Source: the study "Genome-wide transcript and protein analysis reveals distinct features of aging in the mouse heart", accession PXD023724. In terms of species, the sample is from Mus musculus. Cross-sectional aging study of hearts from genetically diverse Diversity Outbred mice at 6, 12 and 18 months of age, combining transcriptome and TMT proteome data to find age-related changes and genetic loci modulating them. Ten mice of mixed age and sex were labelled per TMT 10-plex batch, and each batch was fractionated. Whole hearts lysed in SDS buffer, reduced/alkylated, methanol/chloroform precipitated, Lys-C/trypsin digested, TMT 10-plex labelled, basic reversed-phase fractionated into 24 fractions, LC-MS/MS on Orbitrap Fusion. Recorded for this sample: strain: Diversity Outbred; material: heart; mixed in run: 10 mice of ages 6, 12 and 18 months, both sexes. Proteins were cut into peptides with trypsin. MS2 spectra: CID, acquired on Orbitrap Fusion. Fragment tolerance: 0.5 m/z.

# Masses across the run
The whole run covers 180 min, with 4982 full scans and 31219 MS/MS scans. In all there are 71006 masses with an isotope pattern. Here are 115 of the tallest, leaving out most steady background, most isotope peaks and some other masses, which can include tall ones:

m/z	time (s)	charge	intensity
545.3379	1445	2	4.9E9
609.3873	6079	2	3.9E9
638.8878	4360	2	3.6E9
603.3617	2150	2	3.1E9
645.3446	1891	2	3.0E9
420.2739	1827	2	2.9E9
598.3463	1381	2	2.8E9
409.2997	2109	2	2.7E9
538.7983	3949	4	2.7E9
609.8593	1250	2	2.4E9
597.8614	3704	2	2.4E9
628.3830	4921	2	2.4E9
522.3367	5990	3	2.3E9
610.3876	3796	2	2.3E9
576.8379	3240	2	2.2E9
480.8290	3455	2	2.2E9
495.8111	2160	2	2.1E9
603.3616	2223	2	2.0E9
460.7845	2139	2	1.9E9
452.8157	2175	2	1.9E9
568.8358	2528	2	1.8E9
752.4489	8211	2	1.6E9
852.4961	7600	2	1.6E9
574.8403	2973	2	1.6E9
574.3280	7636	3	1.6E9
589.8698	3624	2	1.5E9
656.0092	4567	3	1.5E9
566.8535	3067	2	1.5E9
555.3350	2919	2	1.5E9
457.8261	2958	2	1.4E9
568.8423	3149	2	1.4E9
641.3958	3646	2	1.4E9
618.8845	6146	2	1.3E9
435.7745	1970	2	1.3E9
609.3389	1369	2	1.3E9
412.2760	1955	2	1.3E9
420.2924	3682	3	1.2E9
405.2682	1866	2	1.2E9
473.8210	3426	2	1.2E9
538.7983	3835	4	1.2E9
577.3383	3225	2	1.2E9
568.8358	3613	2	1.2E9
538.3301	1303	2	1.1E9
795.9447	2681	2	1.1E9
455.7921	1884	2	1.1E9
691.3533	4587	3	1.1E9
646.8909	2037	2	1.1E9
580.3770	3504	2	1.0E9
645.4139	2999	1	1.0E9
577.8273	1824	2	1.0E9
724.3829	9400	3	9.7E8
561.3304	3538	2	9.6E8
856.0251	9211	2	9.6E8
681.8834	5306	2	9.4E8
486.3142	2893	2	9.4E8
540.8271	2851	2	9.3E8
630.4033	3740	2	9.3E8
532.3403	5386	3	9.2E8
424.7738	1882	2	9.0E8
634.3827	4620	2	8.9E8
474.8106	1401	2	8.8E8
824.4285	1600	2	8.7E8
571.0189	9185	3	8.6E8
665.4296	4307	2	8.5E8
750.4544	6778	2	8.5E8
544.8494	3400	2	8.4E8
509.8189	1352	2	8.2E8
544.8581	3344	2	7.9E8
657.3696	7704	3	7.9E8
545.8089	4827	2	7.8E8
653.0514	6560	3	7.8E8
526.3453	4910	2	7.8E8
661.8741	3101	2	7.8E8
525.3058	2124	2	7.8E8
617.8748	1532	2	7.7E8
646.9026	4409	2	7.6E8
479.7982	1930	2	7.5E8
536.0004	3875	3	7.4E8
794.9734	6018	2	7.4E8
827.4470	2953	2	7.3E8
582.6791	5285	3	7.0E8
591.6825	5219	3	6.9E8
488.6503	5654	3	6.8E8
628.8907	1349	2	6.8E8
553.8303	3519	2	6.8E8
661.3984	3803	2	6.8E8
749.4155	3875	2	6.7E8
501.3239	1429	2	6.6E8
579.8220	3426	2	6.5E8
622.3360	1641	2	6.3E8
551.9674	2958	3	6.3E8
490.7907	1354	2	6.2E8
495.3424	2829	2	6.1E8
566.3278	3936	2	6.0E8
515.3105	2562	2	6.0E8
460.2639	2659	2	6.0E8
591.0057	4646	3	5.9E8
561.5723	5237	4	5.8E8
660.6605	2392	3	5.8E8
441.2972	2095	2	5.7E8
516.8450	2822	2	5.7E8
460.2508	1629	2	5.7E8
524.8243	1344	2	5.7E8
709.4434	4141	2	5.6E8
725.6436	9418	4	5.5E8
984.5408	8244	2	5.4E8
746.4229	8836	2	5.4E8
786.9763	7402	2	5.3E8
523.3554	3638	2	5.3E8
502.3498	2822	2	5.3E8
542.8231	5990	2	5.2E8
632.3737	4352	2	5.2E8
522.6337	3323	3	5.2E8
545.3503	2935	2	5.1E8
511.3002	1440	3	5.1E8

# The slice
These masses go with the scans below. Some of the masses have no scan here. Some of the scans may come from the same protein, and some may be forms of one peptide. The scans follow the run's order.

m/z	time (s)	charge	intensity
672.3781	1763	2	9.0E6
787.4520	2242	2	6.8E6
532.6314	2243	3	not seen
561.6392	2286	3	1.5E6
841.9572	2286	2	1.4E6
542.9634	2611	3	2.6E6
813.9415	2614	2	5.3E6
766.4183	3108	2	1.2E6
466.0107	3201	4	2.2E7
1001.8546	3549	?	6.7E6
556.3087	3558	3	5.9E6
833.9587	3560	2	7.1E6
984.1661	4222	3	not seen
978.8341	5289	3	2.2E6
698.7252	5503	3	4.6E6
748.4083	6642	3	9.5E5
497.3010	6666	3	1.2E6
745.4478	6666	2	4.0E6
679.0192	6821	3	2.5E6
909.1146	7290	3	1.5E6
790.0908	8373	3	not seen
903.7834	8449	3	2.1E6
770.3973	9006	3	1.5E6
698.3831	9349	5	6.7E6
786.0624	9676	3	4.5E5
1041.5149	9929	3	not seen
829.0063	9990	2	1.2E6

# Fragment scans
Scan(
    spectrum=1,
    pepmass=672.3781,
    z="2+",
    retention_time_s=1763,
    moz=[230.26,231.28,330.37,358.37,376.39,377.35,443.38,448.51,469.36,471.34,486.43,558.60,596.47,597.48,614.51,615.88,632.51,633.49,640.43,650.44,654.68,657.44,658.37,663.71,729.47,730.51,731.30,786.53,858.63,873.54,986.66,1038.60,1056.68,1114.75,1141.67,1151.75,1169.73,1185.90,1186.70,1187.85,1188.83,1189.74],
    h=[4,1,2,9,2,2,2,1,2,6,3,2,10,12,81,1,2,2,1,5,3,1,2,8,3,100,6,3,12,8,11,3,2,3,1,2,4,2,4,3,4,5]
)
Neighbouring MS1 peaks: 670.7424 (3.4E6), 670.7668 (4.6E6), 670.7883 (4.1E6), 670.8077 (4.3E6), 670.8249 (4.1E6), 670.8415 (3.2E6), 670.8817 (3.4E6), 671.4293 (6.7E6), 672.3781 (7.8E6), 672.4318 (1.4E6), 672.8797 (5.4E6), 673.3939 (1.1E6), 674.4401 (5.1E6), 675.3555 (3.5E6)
Plausible peptides:
- (+229.16)-QLSGDQPTIR - 0.99
Labelled peaks: 330.37 is a1 | 358.37 is b1 | 443.38 is a2 | 469.36 is y4-NH3 | 471.34 is b2 | 486.43 is y4 | 558.60 is b3 | 596.47 is y5-H2O | 597.48 is b4-H2O or y5-NH3 | 614.51 is y5 | 663.71 is precursor-H2O 2+ | 729.47 is y6 | 730.51 is b5 | 786.53 is y7 | 858.63 is b6 | 873.54 is y8 | 986.66 is y9 | 1038.60 is b8-H2O | 1056.68 is b8 | 1151.75 is b9-H2O | 1169.73 is b9

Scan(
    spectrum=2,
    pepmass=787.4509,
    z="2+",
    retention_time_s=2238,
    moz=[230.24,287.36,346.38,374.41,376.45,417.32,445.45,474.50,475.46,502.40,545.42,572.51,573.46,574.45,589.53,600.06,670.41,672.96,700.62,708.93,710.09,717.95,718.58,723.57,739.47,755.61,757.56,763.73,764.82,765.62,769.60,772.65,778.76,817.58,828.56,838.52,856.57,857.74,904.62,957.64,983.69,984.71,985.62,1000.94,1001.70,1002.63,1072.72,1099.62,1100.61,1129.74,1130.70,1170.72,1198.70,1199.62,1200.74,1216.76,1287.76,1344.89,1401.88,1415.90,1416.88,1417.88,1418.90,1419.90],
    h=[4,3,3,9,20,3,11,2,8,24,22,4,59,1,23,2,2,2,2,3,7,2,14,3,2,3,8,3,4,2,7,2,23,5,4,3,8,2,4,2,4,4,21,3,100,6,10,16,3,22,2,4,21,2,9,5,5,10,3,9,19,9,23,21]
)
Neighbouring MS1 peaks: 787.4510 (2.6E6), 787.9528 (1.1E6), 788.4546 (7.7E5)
Plausible peptides:
- (+229.16)-GSAGAPSVENVK(+229.16) - 0.99
Labelled peaks: 287.36 is b1 | 346.38 is a2 | 374.41 is b2 | 376.45 is y1 | 417.32 is a3 | 445.45 is b3 | 475.46 is y2 | 502.40 is b4 | 545.42 is a5 | 572.51 is y3-NH3 | 573.46 is b5 | 574.45 is b5 M+1 | 589.53 is y3 | 670.41 is b6 | 700.62 is y4-H2O | 718.58 is y4 | 739.47 is b7-H2O | 757.56 is b7 | 778.76 is precursor-H2O 2+ | 817.58 is y5 | 828.56 is a8 | 838.52 is b8-H2O | 856.57 is b8 | 857.74 is b8 M+1 | 904.62 is y6 | 957.64 is a9 | 983.69 is y7-H2O | 984.71 is y7-NH3 | 985.62 is b9 | 1001.70 is y7 | 1002.63 is y7 M+1 | 1072.72 is y8 | 1099.62 is b10 | 1100.61 is b10 M+1 | 1129.74 is y9 | 1130.70 is y9 M+1 | 1170.72 is a11 | 1198.70 is b11 | 1199.62 is b11 M+1 | 1200.74 is y10 | 1287.76 is y11

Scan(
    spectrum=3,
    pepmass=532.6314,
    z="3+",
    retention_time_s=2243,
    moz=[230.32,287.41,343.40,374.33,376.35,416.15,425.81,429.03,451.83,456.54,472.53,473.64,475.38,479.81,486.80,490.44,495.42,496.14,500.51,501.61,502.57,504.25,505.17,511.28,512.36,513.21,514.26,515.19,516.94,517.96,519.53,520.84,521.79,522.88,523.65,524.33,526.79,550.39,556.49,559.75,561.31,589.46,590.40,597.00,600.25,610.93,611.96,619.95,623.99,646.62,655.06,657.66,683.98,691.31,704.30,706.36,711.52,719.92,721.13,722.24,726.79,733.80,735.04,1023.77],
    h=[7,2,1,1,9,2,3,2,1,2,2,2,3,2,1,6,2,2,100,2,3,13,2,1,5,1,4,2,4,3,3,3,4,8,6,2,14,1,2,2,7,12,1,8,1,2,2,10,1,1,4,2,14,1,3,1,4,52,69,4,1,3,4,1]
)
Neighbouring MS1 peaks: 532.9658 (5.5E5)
Plausible peptides:
- (+229.16)-GSAGAPSVENVK(+229.16) with a sodium ion in place of a proton (+21.982 Da); the site is not settled - 0.40
Labelled peaks: 376.35 is y1 | 475.38 is y2 | 504.25 is b9 2+ | 512.36 is y7 2+ | 526.79 is precursor-H2O 3+ | 561.31 is b10 2+ | 589.46 is y3 | 590.40 is y3 M+1 | 610.93 is b11 2+ | 611.96 is y10 2+

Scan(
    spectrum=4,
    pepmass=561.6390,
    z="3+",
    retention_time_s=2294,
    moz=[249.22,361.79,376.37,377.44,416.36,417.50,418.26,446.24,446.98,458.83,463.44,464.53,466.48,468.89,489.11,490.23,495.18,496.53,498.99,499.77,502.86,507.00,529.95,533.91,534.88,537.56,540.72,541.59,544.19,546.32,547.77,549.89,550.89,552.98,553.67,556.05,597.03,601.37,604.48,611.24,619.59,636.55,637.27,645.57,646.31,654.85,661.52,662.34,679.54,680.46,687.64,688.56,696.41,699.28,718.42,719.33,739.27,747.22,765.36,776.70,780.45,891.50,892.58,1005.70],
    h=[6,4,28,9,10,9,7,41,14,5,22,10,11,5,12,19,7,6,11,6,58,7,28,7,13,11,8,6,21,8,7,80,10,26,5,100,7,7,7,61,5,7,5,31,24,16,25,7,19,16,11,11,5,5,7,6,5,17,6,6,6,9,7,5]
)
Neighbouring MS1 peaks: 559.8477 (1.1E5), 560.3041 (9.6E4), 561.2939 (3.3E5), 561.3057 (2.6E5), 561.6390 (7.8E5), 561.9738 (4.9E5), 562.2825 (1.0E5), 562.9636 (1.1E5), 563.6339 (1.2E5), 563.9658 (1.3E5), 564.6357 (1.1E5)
Plausible peptides:
- (+229.16)-ETVQM(+15.99)GLDTSK(+229.16) - 0.95
Labelled peaks: 376.37 is y1 | 377.44 is y1 M+1 | 446.24 is b6 2+ | 463.44 is y2 | 498.99 is y7 2+ | 502.86 is b7 2+ | 556.05 is precursor-H2O 3+ | 611.24 is b9 2+ | 645.57 is b10-H2O 2+ | 661.52 is y4-H2O | 662.34 is y4-H2O M+1 | 679.54 is y4 | 687.64 is b4 | 891.50 is b6

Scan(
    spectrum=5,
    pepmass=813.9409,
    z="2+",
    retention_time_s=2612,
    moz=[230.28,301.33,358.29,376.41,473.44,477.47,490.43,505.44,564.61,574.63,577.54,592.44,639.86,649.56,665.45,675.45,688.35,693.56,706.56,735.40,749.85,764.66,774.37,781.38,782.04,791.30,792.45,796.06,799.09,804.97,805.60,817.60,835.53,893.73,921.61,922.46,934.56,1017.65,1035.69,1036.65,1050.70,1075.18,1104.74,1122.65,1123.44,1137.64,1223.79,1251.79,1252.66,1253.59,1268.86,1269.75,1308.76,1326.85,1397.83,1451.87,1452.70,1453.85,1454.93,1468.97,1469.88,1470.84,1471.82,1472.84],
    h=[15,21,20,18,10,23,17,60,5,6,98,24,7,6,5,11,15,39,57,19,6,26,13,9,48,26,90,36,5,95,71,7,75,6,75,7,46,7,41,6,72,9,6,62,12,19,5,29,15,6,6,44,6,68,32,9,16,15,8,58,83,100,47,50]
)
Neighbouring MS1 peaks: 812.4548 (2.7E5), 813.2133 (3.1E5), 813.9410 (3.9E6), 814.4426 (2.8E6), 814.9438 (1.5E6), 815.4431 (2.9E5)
Plausible peptides:
- (+229.16)-AGFSTVEESNK(+229.16) - 0.99
Labelled peaks: 301.33 is b1 | 358.29 is b2 | 376.41 is y1 | 473.44 is y2-NH3 | 477.47 is a3 | 490.43 is y2 | 505.44 is b3 | 564.61 is a4 | 574.63 is b4-H2O | 577.54 is y3 | 592.44 is b4 | 665.45 is a5 | 675.45 is b5-H2O | 693.56 is b5 | 706.56 is y4 | 792.45 is b6 | 804.97 is precursor-H2O 2+ | 817.60 is y5-H2O | 835.53 is y5 | 893.73 is a7 | 921.61 is b7 | 922.46 is b7 M+1 | 934.56 is y6 | 1017.65 is y7-H2O | 1035.69 is y7 | 1036.65 is y7 M+1 | 1050.70 is b8 | 1104.74 is y8-H2O | 1122.65 is y8 | 1137.64 is b9 | 1223.79 is a10 | 1251.79 is b10 or y9-H2O | 1269.75 is y9 | 1308.76 is y10-H2O | 1326.85 is y10

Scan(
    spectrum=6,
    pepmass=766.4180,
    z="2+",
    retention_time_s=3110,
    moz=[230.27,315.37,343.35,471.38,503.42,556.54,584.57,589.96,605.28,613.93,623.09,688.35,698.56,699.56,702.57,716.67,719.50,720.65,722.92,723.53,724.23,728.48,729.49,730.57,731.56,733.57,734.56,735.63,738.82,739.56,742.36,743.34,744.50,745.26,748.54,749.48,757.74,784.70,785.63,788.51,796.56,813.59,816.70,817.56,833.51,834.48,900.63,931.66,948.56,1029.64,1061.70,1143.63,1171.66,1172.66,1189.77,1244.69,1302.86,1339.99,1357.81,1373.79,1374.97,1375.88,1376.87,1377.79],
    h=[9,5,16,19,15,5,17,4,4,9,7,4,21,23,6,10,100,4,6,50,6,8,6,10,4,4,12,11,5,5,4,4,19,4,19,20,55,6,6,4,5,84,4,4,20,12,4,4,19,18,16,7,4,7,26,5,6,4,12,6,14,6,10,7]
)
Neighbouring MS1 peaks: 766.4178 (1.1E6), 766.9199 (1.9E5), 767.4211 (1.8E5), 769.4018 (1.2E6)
Plausible peptides:
- (+229.16)-IQINN(+0.98)SENTLR - 0.98
Labelled peaks: 315.37 is a1 | 343.35 is b1 | 471.38 is b2 | 503.42 is y4 | 556.54 is a3 | 584.57 is b3 | 698.56 is b4 | 719.50 is y6 | 720.65 is y6 M+1 | 757.74 is precursor-H2O 2+ | 785.63 is a5 | 796.56 is b5-NH3 | 813.59 is b5 | 817.56 is y7-NH3 | 834.48 is y7 | 900.63 is b6 | 948.56 is y8 | 1029.64 is b7 | 1061.70 is y9 | 1143.63 is b8 | 1171.66 is y10-H2O | 1172.66 is y10-NH3 | 1189.77 is y10 | 1244.69 is b9 | 1357.81 is b10

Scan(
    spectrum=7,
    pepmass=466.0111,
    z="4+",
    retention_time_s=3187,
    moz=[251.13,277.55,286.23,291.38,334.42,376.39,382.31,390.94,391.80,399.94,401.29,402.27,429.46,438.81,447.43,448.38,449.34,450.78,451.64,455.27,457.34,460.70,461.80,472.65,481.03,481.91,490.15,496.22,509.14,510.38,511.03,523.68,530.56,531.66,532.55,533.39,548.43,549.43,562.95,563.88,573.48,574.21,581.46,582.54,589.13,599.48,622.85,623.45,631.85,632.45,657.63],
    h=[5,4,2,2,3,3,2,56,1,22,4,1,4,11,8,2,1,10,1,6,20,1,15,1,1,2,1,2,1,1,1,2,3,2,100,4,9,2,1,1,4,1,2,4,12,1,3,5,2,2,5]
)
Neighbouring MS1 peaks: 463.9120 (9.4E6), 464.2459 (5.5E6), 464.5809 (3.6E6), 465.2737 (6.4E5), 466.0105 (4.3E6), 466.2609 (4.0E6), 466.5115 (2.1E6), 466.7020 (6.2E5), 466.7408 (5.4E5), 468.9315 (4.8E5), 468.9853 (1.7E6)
Plausible peptides:
- (+229.16)-GNPTVEVDLHTAK(+229.16) plus a sodium ion in place of a proton (+21.982 Da), site not determined - 0.90
Labelled peaks: 376.39 is y1 | 399.94 is y5 2+ | 401.29 is b2 | 402.27 is b2 M+1 | 429.46 is y2-H2O | 447.43 is y2 | 448.38 is y2 M+1 | 457.34 is y6 2+ | 461.80 is precursor-H2O 4+ | 532.55 is b8 2+ | 548.43 is y3 | 549.43 is y3 M+1 | 589.13 is b9 2+ | 657.63 is b10 2+

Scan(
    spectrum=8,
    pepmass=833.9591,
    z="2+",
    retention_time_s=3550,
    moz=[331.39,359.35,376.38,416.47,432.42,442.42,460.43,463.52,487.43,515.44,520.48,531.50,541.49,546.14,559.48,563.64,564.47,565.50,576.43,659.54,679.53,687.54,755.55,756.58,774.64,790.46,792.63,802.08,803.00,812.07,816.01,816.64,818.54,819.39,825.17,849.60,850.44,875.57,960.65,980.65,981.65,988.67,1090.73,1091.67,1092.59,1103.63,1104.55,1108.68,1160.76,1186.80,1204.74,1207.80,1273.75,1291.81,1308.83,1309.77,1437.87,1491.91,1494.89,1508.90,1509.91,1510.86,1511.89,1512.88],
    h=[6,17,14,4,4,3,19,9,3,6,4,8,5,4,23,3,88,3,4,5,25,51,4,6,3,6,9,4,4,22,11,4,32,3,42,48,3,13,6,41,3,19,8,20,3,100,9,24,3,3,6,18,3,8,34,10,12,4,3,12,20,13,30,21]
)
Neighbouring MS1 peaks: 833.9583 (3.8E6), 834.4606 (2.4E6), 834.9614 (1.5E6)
Compared with scan 4, the neutral mass is about 15.99 Da lighter. Recurring here: that scan's b4, y1, y2 and y4. Moved by the same mass: scan 4's b6 to 875.57.
Plausible peptides:
- (+229.16)-ETVQMGLDTSK(+229.16) - 0.99
Labelled peaks: 331.39 is a1 | 359.35 is b1 | 376.38 is y1 | 416.47 is y6-H2O 2+ | 432.42 is a2 | 442.42 is b2-H2O | 460.43 is b2 | 463.52 is y2 | 531.50 is a3 | 541.49 is b3-H2O | 559.48 is b3 | 564.47 is y3 | 565.50 is y3 M+1 | 659.54 is a4 | 679.53 is y4 | 687.54 is b4 | 774.64 is y5-H2O | 790.46 is a5 | 792.63 is y5 | 818.54 is b5 | 819.39 is b5 M+1 | 825.17 is precursor-H2O 2+ | 849.60 is y6 | 850.44 is y6 M+1 | 875.57 is b6 | 960.65 is a7 | 980.65 is y7 | 981.65 is y7 M+1 | 988.67 is b7 | 1090.73 is y8-H2O | 1091.67 is y8-NH3 | 1092.59 is y8-NH3 M+1 | 1103.63 is b8 | 1104.55 is b8 M+1 | 1108.68 is y8 | 1186.80 is b9-H2O | 1204.74 is b9 | 1207.80 is y9 | 1273.75 is b10-H2O | 1308.83 is y10 | 1309.77 is y10 M+1

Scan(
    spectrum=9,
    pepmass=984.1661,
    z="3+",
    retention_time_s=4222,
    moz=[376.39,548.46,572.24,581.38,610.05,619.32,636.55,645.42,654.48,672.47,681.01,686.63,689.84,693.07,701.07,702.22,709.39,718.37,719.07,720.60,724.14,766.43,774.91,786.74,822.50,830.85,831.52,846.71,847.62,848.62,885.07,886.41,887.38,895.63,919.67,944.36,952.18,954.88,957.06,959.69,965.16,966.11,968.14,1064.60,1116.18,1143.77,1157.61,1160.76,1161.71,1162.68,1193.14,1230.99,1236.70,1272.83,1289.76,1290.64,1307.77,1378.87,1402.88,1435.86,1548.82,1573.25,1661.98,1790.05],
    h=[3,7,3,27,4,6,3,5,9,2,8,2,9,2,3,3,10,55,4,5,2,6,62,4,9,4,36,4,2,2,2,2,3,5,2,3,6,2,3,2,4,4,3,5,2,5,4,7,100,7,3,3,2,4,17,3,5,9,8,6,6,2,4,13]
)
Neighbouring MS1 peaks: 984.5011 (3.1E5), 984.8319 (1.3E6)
Plausible peptides:
- (+229.16)-VSTNSQM(+15.99)AGDAAGLLQPSEQTAGDK(+229.16) - 0.99
Labelled peaks: 376.39 is y1 | 548.46 is y3 | 581.38 is y9 2+ | 645.42 is y10 2+ | 654.48 is b11 2+ | 681.01 is b12-H2O 2+ | 689.84 is b12 2+ | 709.39 is b13-H2O 2+ | 718.37 is b13 2+ | 720.60 is y5 | 774.91 is b14 2+ | 822.50 is y14 2+ or b15-H2O 2+ | 831.52 is b15 2+ | 846.71 is b6 | 847.62 is b6 M+1 | 848.62 is y6 | 895.63 is b16 2+ | 959.69 is y7-H2O | 1116.18 is b20 2+ | 1143.77 is y9-H2O | 1160.76 is y21 2+ | 1161.71 is y9 | 1162.68 is y9 M+1 | 1236.70 is b10 | 1272.83 is y10-NH3 | 1289.76 is y10 | 1307.77 is b11 | 1378.87 is b12 | 1402.88 is y11 | 1435.86 is b13 | 1548.82 is b14 | 1661.98 is b15 | 1790.05 is b16

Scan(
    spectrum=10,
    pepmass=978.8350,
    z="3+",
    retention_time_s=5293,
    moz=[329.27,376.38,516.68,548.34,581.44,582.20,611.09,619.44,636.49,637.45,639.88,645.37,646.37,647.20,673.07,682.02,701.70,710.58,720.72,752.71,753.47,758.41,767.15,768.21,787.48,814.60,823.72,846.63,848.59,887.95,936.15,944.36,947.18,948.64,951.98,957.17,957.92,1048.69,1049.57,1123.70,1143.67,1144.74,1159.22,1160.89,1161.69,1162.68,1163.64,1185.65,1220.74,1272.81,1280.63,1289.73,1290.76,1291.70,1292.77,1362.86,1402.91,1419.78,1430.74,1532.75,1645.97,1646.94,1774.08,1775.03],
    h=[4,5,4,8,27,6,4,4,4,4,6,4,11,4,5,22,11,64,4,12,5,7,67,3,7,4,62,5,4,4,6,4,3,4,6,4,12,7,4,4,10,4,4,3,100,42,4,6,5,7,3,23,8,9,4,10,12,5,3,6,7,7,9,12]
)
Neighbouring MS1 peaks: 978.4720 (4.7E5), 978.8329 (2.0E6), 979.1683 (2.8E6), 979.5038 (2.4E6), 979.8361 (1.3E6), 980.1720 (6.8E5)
Against scan 9, the neutral mass is about 15.99 Da lighter. The peaks in common include scan 9's b6, y1, y3, y6, y9, y9 2+, y10 and y11. Moved by the same mass, divided by the ion's charge: that scan's b10 to 1220.74, b11 to 1291.70, b11 2+ to 646.37, b12 to 1362.86, b12 2+ to 682.02.
Plausible peptides:
- (+229.16)-VSTNSQMAGDAAGLLQPSEQTAGDK(+229.16) - 0.99
Labelled peaks: 329.27 is b1 | 376.38 is y1 | 548.34 is y3 | 581.44 is y9 2+ | 619.44 is y4 | 646.37 is b11 2+ | 673.07 is b12-H2O 2+ | 682.02 is b12 2+ | 701.70 is b13-H2O 2+ | 710.58 is b13 2+ | 767.15 is b14 2+ | 823.72 is b15 2+ | 846.63 is b6 | 848.59 is y6 | 936.15 is b17 2+ | 944.36 is y17 2+ | 1048.69 is b8 | 1049.57 is b8 M+1 | 1143.67 is y9-H2O or y21-H2O 2+ | 1161.69 is y9 | 1162.68 is y9 M+1 | 1220.74 is b10 | 1272.81 is y10-NH3 | 1289.73 is y10 | 1290.76 is y10 M+1 | 1291.70 is b11 | 1292.77 is b11 M+1 | 1362.86 is b12 | 1402.91 is y11 | 1419.78 is b13 | 1532.75 is b14 | 1645.97 is b15 | 1646.94 is b15 M+1 | 1774.08 is b16 | 1775.03 is b16 M+1

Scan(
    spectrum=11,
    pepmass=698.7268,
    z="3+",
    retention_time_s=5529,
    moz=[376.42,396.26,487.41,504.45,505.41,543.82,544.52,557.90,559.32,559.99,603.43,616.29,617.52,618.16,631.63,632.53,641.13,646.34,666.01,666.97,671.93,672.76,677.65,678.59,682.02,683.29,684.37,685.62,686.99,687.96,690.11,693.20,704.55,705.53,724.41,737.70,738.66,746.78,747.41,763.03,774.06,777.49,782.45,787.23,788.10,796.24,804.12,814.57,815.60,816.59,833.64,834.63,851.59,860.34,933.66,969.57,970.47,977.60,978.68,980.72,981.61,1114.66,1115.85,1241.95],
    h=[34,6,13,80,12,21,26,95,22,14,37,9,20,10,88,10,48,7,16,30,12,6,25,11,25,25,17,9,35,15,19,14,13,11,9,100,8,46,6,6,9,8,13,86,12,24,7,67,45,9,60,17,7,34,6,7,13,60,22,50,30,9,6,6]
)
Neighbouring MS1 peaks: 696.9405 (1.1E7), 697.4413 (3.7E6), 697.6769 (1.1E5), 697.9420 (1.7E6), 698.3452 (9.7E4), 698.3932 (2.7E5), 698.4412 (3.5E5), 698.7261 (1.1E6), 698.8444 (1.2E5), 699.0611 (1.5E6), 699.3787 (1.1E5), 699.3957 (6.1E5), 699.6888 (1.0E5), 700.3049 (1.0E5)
Plausible peptides:
- (+229.16)-TLQIEYHFETVQK(+229.16) - 0.99
Labelled peaks: 376.42 is y1 | 487.41 is y2-NH3 | 504.45 is y2 | 505.41 is y2 M+1 | 544.52 is a3 | 557.90 is b7 2+ | 559.32 is y7 2+ | 603.43 is y3 | 631.63 is b8 2+ | 641.13 is y8 2+ | 686.99 is b9-H2O 2+ | 693.20 is precursor-H2O 3+ | 704.55 is y4 | 737.70 is b10-H2O 2+ | 746.78 is b10 2+ | 787.23 is b11-H2O 2+ | 796.24 is b11 2+ | 814.57 is b5 | 815.60 is b5 M+1 | 833.64 is y5 | 834.63 is y5 M+1 | 860.34 is b12 2+ | 977.60 is b6 | 978.68 is b6 M+1 | 980.72 is y6 | 981.61 is y6 M+1 | 1114.66 is b7 | 1115.85 is b7 M+1

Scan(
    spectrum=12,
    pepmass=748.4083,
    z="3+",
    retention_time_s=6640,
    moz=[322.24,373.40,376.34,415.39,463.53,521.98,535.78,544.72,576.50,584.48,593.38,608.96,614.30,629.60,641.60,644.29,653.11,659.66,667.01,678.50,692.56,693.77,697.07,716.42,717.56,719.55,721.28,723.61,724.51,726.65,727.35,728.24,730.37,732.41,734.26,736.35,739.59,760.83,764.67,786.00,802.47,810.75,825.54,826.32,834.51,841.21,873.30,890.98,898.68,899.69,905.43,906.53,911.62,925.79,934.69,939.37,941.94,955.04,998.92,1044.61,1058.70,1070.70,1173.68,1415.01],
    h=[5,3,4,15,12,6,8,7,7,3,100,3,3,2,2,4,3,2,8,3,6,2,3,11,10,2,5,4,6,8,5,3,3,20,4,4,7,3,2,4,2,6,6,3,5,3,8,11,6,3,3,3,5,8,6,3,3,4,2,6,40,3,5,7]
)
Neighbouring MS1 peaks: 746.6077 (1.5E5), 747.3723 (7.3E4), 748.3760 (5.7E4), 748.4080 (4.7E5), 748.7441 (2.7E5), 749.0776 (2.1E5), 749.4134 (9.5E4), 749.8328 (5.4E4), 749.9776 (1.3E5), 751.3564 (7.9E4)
Plausible peptides:
- (+229.16)-QREADIQN(+0.98)FTSFISK(+229.16) - 0.98
Labelled peaks: 376.34 is y1 | 415.39 is b5 2+ | 463.53 is y2 | 576.50 is y3 | 593.38 is b8 2+ | 667.01 is b9 2+ | 723.61 is y4 | 810.75 is y5 | 890.98 is b13 2+ | 911.62 is y6 | 1058.70 is y7 | 1070.70 is b7 | 1173.68 is y8 | 1415.01 is y10

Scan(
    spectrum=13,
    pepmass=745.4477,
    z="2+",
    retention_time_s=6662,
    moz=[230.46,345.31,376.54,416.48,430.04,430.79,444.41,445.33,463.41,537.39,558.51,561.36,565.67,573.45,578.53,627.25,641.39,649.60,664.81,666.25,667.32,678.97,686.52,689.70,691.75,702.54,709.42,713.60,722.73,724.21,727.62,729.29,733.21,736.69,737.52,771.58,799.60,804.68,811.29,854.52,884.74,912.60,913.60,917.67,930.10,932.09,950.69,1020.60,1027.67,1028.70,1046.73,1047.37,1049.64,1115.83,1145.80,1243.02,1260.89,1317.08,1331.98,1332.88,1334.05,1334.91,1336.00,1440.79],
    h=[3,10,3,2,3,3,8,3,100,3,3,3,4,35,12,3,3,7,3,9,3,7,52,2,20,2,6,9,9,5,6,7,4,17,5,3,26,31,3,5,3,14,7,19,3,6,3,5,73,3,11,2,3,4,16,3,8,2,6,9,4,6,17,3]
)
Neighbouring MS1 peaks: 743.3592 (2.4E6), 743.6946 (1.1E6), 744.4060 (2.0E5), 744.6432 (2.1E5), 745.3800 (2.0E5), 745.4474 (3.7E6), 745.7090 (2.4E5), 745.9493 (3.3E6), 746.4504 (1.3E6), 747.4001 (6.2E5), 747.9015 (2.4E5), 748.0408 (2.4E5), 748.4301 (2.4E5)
Plausible peptides:
- (+229.16)-DVEILLDSK(+229.16) - 0.99
Labelled peaks: 345.31 is b1 | 376.54 is y1 | 416.48 is a2 | 444.41 is b2 | 463.41 is y2 | 561.36 is y3-NH3 | 573.45 is b3 | 578.53 is y3 | 686.52 is b4 | 736.69 is precursor-H2O 2+ | 771.58 is a5 | 799.60 is b5 | 804.68 is y5 | 884.74 is a6 | 912.60 is b6 | 913.60 is b6 M+1 | 917.67 is y6 | 1027.67 is b7 | 1046.73 is y7 | 1145.80 is y8

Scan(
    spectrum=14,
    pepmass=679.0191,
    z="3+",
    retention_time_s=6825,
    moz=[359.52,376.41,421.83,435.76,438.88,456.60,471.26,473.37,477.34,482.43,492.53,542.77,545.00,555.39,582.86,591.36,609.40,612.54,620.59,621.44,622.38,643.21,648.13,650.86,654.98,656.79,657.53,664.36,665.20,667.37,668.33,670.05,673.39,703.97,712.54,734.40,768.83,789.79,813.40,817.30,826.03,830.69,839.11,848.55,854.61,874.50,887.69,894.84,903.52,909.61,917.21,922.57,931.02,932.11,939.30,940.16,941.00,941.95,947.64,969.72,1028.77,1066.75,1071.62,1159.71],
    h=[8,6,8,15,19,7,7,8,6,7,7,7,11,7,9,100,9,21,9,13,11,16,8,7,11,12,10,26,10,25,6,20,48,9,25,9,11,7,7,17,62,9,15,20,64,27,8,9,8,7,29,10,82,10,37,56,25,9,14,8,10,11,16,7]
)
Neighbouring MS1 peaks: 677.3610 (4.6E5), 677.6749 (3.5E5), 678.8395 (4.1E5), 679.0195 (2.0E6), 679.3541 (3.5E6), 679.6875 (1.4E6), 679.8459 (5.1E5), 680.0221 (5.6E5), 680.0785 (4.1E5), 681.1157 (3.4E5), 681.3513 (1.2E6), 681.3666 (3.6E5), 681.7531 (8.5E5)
Plausible peptides: not identified

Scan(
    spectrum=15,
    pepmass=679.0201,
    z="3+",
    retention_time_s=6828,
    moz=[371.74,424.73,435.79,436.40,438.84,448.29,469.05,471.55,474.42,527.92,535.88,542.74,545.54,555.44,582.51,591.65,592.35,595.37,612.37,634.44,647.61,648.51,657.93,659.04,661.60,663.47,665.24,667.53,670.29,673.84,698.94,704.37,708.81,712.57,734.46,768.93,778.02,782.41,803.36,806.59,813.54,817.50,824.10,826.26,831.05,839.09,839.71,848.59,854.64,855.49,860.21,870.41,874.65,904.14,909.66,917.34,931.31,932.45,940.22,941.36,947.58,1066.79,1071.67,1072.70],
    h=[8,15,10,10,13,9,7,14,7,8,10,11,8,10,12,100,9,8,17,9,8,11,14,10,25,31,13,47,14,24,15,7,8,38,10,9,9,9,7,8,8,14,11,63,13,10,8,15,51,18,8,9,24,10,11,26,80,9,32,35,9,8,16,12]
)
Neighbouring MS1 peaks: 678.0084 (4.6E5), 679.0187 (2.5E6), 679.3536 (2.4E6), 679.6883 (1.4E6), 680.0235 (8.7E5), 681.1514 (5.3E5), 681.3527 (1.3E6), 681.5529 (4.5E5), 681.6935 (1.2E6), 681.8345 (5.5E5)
Plausible peptides:
- (+229.16)-ENFNNVPDLELNPIR and a sodium ion in place of a proton (+21.982 Da), position not fixed by the fragments - 0.40
Labelled peaks: 474.42 is b6 2+ | 591.65 is b8 2+ | 592.35 is a3 | 612.37 is y5 | 708.81 is y12 2+ | 712.57 is b10 2+ | 734.46 is b4 | 768.93 is b11 2+ | 826.26 is b12 2+ | 839.09 is y14 2+ | 848.59 is b5 | 854.64 is y7 | 855.49 is y7 M+1 | 874.65 is b13 2+ | 931.31 is b14 2+ | 947.58 is b6

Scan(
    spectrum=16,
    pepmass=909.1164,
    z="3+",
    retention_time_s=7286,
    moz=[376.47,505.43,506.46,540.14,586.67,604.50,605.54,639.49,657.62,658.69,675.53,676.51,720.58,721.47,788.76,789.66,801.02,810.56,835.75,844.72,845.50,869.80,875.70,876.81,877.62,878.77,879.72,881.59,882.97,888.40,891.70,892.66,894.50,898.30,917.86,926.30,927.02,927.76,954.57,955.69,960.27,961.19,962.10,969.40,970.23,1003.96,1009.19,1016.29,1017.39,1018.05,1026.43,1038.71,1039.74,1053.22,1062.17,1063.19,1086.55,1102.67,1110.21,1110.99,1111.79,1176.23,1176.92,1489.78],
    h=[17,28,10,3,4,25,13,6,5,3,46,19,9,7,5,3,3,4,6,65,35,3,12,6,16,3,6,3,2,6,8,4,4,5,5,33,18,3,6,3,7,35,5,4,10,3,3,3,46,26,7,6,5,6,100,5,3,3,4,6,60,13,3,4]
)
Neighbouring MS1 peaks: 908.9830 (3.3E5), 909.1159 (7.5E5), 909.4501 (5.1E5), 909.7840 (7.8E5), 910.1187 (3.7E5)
Plausible peptides:
- (+229.16)-LDYVSM(+15.99)MC(+57.02)NEQAYSIAVEK(+229.16) - 0.55
- (+229.16)-LDYVSMM(+15.99)C(+57.02)NEQAYSIAVEK(+229.16) - 0.45
Localization is not certain.
Labelled peaks (best match): 376.47 is y1 | 505.43 is y2 | 506.46 is y2 M+1 | 604.50 is y3 | 605.54 is y3 M+1 | 657.62 is y4-H2O | 675.53 is y4 | 676.51 is y4 M+1 | 720.58 is b4 | 788.76 is y5 | 789.66 is y5 M+1 | 844.72 is b12 2+ | 875.70 is y6 | 876.81 is y6 M+1 | 877.62 is y13-H2O 2+ | 926.30 is b13 2+ | 954.57 is b6 | 955.69 is b6 M+1 | 960.27 is y14 2+ | 1017.39 is b15-H2O 2+ | 1038.71 is y7 | 1039.74 is y7 M+1

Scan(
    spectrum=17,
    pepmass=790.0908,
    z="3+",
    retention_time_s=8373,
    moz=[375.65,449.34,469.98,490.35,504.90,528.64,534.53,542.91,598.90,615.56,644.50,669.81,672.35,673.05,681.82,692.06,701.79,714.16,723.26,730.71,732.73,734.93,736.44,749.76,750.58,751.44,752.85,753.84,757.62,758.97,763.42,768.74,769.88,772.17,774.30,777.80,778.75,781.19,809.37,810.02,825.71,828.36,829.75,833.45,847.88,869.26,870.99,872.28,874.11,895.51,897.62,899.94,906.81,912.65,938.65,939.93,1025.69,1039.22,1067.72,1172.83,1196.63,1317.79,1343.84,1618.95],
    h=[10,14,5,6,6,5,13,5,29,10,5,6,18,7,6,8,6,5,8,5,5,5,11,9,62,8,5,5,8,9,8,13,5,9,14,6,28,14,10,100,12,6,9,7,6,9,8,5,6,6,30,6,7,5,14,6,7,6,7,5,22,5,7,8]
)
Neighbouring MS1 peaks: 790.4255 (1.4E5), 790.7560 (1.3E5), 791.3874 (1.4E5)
Plausible peptides:
- (+229.16)-SPNSPIIEEFQFPYNK(+229.16) - 0.99
Labelled peaks: 449.34 is y5 2+ | 490.35 is y2 | 534.53 is b8 2+ | 598.90 is b9 2+ | 615.56 is b4 | 672.35 is b10 2+ | 736.44 is b11 2+ | 750.58 is y4 | 751.44 is y4 M+1 | 810.02 is b12 2+ | 825.71 is b6 | 897.62 is y5 | 938.65 is b7 | 1025.69 is y6 | 1067.72 is b8 | 1172.83 is y7 | 1196.63 is b9 | 1343.84 is b10 | 1618.95 is b12

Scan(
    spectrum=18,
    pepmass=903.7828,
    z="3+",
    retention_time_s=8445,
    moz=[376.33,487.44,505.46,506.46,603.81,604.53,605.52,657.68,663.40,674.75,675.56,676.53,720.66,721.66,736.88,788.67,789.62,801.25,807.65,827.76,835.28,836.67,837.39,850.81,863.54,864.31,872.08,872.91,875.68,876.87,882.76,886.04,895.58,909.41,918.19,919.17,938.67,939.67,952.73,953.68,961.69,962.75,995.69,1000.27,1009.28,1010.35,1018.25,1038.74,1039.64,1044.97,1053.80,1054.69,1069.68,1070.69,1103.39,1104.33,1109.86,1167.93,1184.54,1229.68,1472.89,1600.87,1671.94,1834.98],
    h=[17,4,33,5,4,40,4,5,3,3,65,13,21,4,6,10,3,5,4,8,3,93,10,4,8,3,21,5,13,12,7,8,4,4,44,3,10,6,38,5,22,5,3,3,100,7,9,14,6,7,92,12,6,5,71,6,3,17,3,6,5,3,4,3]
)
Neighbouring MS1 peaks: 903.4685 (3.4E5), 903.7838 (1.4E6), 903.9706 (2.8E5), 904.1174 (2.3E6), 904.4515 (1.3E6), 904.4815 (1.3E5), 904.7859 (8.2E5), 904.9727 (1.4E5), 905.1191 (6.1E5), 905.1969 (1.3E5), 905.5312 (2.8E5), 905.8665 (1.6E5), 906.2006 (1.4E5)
Plausible peptides:
- (+229.16)-LDYVSMMC(+57.02)NEQAYSIAVEK(+229.16) - 0.99
Labelled peaks: 376.33 is y1 | 487.44 is y2-H2O | 505.46 is y2 | 506.46 is y2 M+1 | 604.53 is y3 | 605.52 is y3 M+1 | 663.40 is b9-H2O 2+ | 675.56 is y4 | 676.53 is y4 M+1 | 720.66 is b4 | 721.66 is b4 M+1 | 736.88 is b10 2+ | 788.67 is y5 | 807.65 is b5 | 827.76 is b12-H2O 2+ | 836.67 is b12 2+ | 875.68 is y6 | 918.19 is b13 2+ | 938.67 is b6 | 939.67 is b6 M+1 | 961.69 is b14 2+ | 995.69 is y15 2+ | 1009.28 is b15-H2O 2+ | 1018.25 is b15 2+ | 1038.74 is y7 | 1039.64 is y7 M+1 | 1053.80 is b16 2+ | 1069.68 is b7 | 1070.69 is b7 M+1 | 1103.39 is b17 2+ | 1109.86 is y8 | 1167.93 is b18 2+ | 1229.68 is b8 | 1472.89 is b10 | 1600.87 is b11 | 1671.94 is b12 | 1834.98 is b13

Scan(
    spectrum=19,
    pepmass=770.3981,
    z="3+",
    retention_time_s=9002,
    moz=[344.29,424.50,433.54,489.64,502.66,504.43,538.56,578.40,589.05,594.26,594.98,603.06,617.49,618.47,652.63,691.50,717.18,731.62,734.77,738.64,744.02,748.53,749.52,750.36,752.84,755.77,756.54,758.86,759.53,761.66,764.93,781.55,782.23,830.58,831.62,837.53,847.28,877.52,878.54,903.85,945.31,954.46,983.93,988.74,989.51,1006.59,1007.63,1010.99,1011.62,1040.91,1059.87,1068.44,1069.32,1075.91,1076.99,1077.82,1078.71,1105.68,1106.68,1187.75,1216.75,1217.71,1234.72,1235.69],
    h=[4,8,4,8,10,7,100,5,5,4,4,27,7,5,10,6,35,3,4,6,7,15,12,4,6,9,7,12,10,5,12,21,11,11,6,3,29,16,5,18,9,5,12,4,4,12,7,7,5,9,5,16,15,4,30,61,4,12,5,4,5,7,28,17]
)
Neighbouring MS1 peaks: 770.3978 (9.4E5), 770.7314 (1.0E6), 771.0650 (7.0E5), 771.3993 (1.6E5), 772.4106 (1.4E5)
Plausible peptides:
- (+229.16)-NFSLRIDEVEEMLTNNR - 0.99
Labelled peaks: 344.29 is b1 | 424.50 is b5 2+ | 504.43 is y4 | 538.56 is b7 2+ | 578.40 is b3 | 603.06 is b8 2+ | 617.49 is y5 | 652.63 is b9 2+ | 691.50 is b4 | 717.18 is b10 2+ | 748.53 is y6 | 781.55 is b11 2+ | 830.58 is b5-NH3 | 831.62 is b5-NH3 M+1 | 847.28 is b12 2+ | 877.52 is y7 | 878.54 is y7 M+1 | 903.85 is b13 2+ | 945.31 is b14-H2O 2+ | 983.93 is y16 2+ | 1006.59 is y8 | 1007.63 is y8 M+1 | 1068.44 is b16 2+ | 1105.68 is y9 | 1106.68 is y9 M+1 | 1187.75 is b8-NH3 | 1217.71 is y10-NH3 | 1234.72 is y10 | 1235.69 is y10 M+1

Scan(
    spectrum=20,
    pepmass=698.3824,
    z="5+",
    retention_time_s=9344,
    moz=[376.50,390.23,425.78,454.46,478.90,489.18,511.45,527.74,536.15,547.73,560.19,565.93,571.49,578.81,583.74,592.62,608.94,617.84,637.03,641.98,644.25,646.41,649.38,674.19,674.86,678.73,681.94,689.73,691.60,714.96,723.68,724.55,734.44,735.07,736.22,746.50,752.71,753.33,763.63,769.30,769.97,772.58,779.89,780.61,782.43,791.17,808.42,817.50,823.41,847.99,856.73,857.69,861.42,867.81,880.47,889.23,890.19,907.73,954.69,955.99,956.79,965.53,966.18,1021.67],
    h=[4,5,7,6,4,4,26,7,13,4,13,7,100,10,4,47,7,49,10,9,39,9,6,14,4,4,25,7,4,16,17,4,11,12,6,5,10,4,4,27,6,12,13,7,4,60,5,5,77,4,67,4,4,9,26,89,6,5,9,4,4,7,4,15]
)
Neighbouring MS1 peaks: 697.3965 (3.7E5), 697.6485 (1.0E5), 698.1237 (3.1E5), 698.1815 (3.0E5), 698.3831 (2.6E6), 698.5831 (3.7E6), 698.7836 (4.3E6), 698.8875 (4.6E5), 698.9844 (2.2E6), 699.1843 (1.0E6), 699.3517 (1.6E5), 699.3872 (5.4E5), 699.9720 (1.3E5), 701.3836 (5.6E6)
Plausible peptides: unassigned

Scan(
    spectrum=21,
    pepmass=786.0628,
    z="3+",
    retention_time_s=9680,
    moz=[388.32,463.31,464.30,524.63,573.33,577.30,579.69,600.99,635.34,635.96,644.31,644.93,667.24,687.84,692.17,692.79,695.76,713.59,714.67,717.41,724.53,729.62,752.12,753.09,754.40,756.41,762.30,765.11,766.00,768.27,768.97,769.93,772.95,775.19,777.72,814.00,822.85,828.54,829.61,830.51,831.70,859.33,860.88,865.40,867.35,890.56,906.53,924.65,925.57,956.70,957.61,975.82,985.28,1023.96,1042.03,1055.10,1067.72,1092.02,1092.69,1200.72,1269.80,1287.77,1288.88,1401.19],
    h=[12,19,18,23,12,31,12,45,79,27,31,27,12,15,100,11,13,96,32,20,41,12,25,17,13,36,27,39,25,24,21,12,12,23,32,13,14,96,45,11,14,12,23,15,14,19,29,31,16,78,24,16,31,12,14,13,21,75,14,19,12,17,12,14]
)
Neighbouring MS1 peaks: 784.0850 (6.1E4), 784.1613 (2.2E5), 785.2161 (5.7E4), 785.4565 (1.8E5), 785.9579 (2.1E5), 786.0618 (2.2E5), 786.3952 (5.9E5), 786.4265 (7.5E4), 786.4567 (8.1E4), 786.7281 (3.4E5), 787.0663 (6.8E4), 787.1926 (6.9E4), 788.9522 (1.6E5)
Plausible peptides:
- (+229.16)-SFIAEFM(+15.99)ESLQDPDLNVR - 0.99
Labelled peaks: 388.32 is y3 | 577.30 is b3 | 644.31 is b9 2+ | 692.17 is b10-H2O 2+ | 713.59 is y6 | 714.67 is y6 M+1 | 765.11 is b11 2+ | 777.72 is b5 | 822.85 is b12 2+ | 828.54 is y7 | 829.61 is y7 M+1 | 890.56 is y15 2+ | 924.65 is b6 | 925.57 is b6 M+1 | 956.70 is y8 | 957.61 is y8 M+1 | 985.28 is b15 2+ | 1042.03 is b16 2+ | 1092.02 is b17 2+ | 1200.72 is b8 | 1287.77 is b9 | 1288.88 is b9 M+1

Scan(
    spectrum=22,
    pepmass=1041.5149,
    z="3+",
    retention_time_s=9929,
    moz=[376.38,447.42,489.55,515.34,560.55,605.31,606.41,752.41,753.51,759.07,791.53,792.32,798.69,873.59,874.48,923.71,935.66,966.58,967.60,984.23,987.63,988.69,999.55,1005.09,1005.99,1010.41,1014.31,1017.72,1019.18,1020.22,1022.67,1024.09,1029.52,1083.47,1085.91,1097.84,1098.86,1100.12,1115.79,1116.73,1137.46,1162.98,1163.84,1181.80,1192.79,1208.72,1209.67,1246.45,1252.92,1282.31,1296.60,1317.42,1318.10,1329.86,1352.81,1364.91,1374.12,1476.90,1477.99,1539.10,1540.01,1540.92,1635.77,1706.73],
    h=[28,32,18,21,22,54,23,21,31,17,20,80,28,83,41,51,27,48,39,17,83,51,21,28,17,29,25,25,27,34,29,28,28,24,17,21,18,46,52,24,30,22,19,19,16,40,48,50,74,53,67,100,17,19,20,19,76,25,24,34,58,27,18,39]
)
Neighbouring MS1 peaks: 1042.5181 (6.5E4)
Plausible peptides:
- (+229.16)-VADPWGGSYM(+15.99)MESLTNDVYEAALK(+229.16) via the M+1 peak - 0.45
- (+229.16)-VADPWGGSYMM(+15.99)ESLTNDVYEAALK(+229.16) via the M+1 peak - 0.35
Localization is not certain.
Labelled peaks (best match): 376.38 is y1 | 489.55 is y2 | 515.34 is b3 | 560.55 is y3 | 923.71 is y6 | 984.23 is b16-H2O 2+ | 999.55 is b8 | 1022.67 is y7 | 1100.12 is b18 2+ | 1137.46 is y8 | 1162.98 is y19 2+ | 1181.80 is b19 2+ | 1246.45 is b20 2+ | 1317.42 is b22 2+ | 1352.81 is y10 | 1364.91 is b23-H2O 2+ | 1374.12 is b23 2+

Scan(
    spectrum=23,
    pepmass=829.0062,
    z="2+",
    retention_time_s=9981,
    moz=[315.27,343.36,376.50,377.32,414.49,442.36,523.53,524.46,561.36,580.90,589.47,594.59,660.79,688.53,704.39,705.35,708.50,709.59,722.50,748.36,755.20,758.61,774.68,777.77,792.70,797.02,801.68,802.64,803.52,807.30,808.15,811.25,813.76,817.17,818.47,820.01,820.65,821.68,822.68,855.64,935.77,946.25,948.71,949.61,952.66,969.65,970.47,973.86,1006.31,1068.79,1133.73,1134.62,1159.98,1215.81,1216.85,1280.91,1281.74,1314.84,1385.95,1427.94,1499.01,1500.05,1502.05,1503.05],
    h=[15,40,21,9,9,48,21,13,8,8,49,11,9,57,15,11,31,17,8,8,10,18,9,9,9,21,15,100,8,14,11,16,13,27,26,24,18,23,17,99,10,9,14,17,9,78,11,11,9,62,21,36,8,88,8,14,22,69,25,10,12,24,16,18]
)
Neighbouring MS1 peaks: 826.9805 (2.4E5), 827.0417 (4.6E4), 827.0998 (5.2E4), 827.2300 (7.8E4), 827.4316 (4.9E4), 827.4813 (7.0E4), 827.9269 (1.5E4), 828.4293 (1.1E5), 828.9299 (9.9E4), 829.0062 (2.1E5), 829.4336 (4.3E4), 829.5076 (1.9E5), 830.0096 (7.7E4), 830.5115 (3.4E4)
Plausible peptides:
- (+229.16)-LVFVNPPYLLPR - 0.99
Labelled peaks: 315.27 is a1 | 343.36 is b1 | 414.49 is a2 | 442.36 is b2 | 589.47 is b3 | 688.53 is b4 | 758.61 is y6 | 774.68 is a5 | 802.64 is b5 | 803.52 is b5 M+1 | 820.01 is precursor-H2O 2+ | 855.64 is y7 | 952.66 is y8-NH3 | 969.65 is y8 | 970.47 is y8 M+1 | 1068.79 is y9 | 1215.81 is y10 | 1216.85 is y10 M+1 | 1314.84 is y11 | 1385.95 is b10

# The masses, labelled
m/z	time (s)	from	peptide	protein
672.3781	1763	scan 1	(+229.16)-QLSGDQPTIR	Tesc
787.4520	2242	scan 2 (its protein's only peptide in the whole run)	(+229.16)-GSAGAPSVENVK(+229.16)	Ppm1a (rests on one peptide)
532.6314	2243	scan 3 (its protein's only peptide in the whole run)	(+229.16)-GSAGAPSVENVK(+229.16) and a sodium ion in place of a proton (+21.982 Da), position not fixed by the fragments (only a guess)	Ppm1a, if the peptide is right (rests on one peptide)
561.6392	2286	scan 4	(+229.16)-ETVQM(+15.99)GLDTSK(+229.16)	Plin4
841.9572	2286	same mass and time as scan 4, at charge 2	(+229.16)-ETVQM(+15.99)GLDTSK(+229.16)	Plin4
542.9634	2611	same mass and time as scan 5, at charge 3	(+229.16)-AGFSTVEESNK(+229.16)	Mmut
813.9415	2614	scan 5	(+229.16)-AGFSTVEESNK(+229.16)	Mmut
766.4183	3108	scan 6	(+229.16)-IQINN(+0.98)SENTLR	Lama4
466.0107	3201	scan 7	(+229.16)-GNPTVEVDLHTAK(+229.16) with a sodium ion in place of a proton (+21.982 Da); the site is not settled	Eno3
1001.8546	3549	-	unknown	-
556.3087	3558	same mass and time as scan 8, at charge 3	(+229.16)-ETVQMGLDTSK(+229.16)	Plin4
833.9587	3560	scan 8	(+229.16)-ETVQMGLDTSK(+229.16)	Plin4
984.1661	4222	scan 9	(+229.16)-VSTNSQM(+15.99)AGDAAGLLQPSEQTAGDK(+229.16)	Plin4
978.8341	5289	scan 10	(+229.16)-VSTNSQMAGDAAGLLQPSEQTAGDK(+229.16)	Plin4
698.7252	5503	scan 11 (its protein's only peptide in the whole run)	(+229.16)-TLQIEYHFETVQK(+229.16)	Cpne1 (rests on one peptide)
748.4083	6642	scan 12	(+229.16)-QREADIQN(+0.98)FTSFISK(+229.16)	Eci1
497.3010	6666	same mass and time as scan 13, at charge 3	(+229.16)-DVEILLDSK(+229.16)	Lama4
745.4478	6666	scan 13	(+229.16)-DVEILLDSK(+229.16)	Lama4
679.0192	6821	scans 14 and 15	(+229.16)-ENFNNVPDLELNPIR with a sodium ion in place of a proton (+21.982 Da) (unlocalised) (only a guess)	Tesc, if the peptide is right
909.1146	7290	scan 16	(+229.16)-LDYVSM(+15.99)MC(+57.02)NEQAYSIAVEK(+229.16) (site uncertain)	Ndufs2
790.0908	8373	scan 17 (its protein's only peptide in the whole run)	(+229.16)-SPNSPIIEEFQFPYNK(+229.16)	C1s2 (or a close relative) (rests on one peptide)
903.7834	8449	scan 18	(+229.16)-LDYVSMMC(+57.02)NEQAYSIAVEK(+229.16)	Ndufs2
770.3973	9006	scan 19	(+229.16)-NFSLRIDEVEEMLTNNR	Ndufs2
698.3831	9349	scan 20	unknown	-
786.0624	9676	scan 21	(+229.16)-SFIAEFM(+15.99)ESLQDPDLNVR	Cand2
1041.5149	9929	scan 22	(+229.16)-VADPWGGSYM(+15.99)MESLTNDVYEAALK(+229.16) via the M+1 peak (site uncertain)	Mmut
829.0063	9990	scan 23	(+229.16)-LVFVNPPYLLPR	Cand2

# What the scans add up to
- Scans 4, 8, 9 and 10: 2 peptides of Perilipin-4 (Plin4, O88492). These scans cover residues 64-88 and 972-982 of its 1403 residues.
- Scans 5 and 22: 2 peptides of Methylmalonyl-CoA mutase, mitochondrial (Mmut, P16332). These scans cover residues 109-119 and 419-442 of its 748 residues.
- Scans 6 and 13: 2 peptides of Laminin subunit alpha-4 (Lama4, P97927). These scans cover residues 330-340 and 909-917 of its 1816 residues.
- Scans 16, 18 and 19: 2 peptides of NADH dehydrogenase [ubiquinone] iron-sulfur protein 2, mitochondrial (Ndufs2, Q91WD5). These scans cover residues 139-157 and 250-266 of its 463 residues.
- Scans 21 and 23: 2 peptides of Cullin-associated NEDD8-dissociated protein 2 (Cand2, Q6ZQ73). These scans cover residues 962-973 and 1010-1027 of its 1235 residues.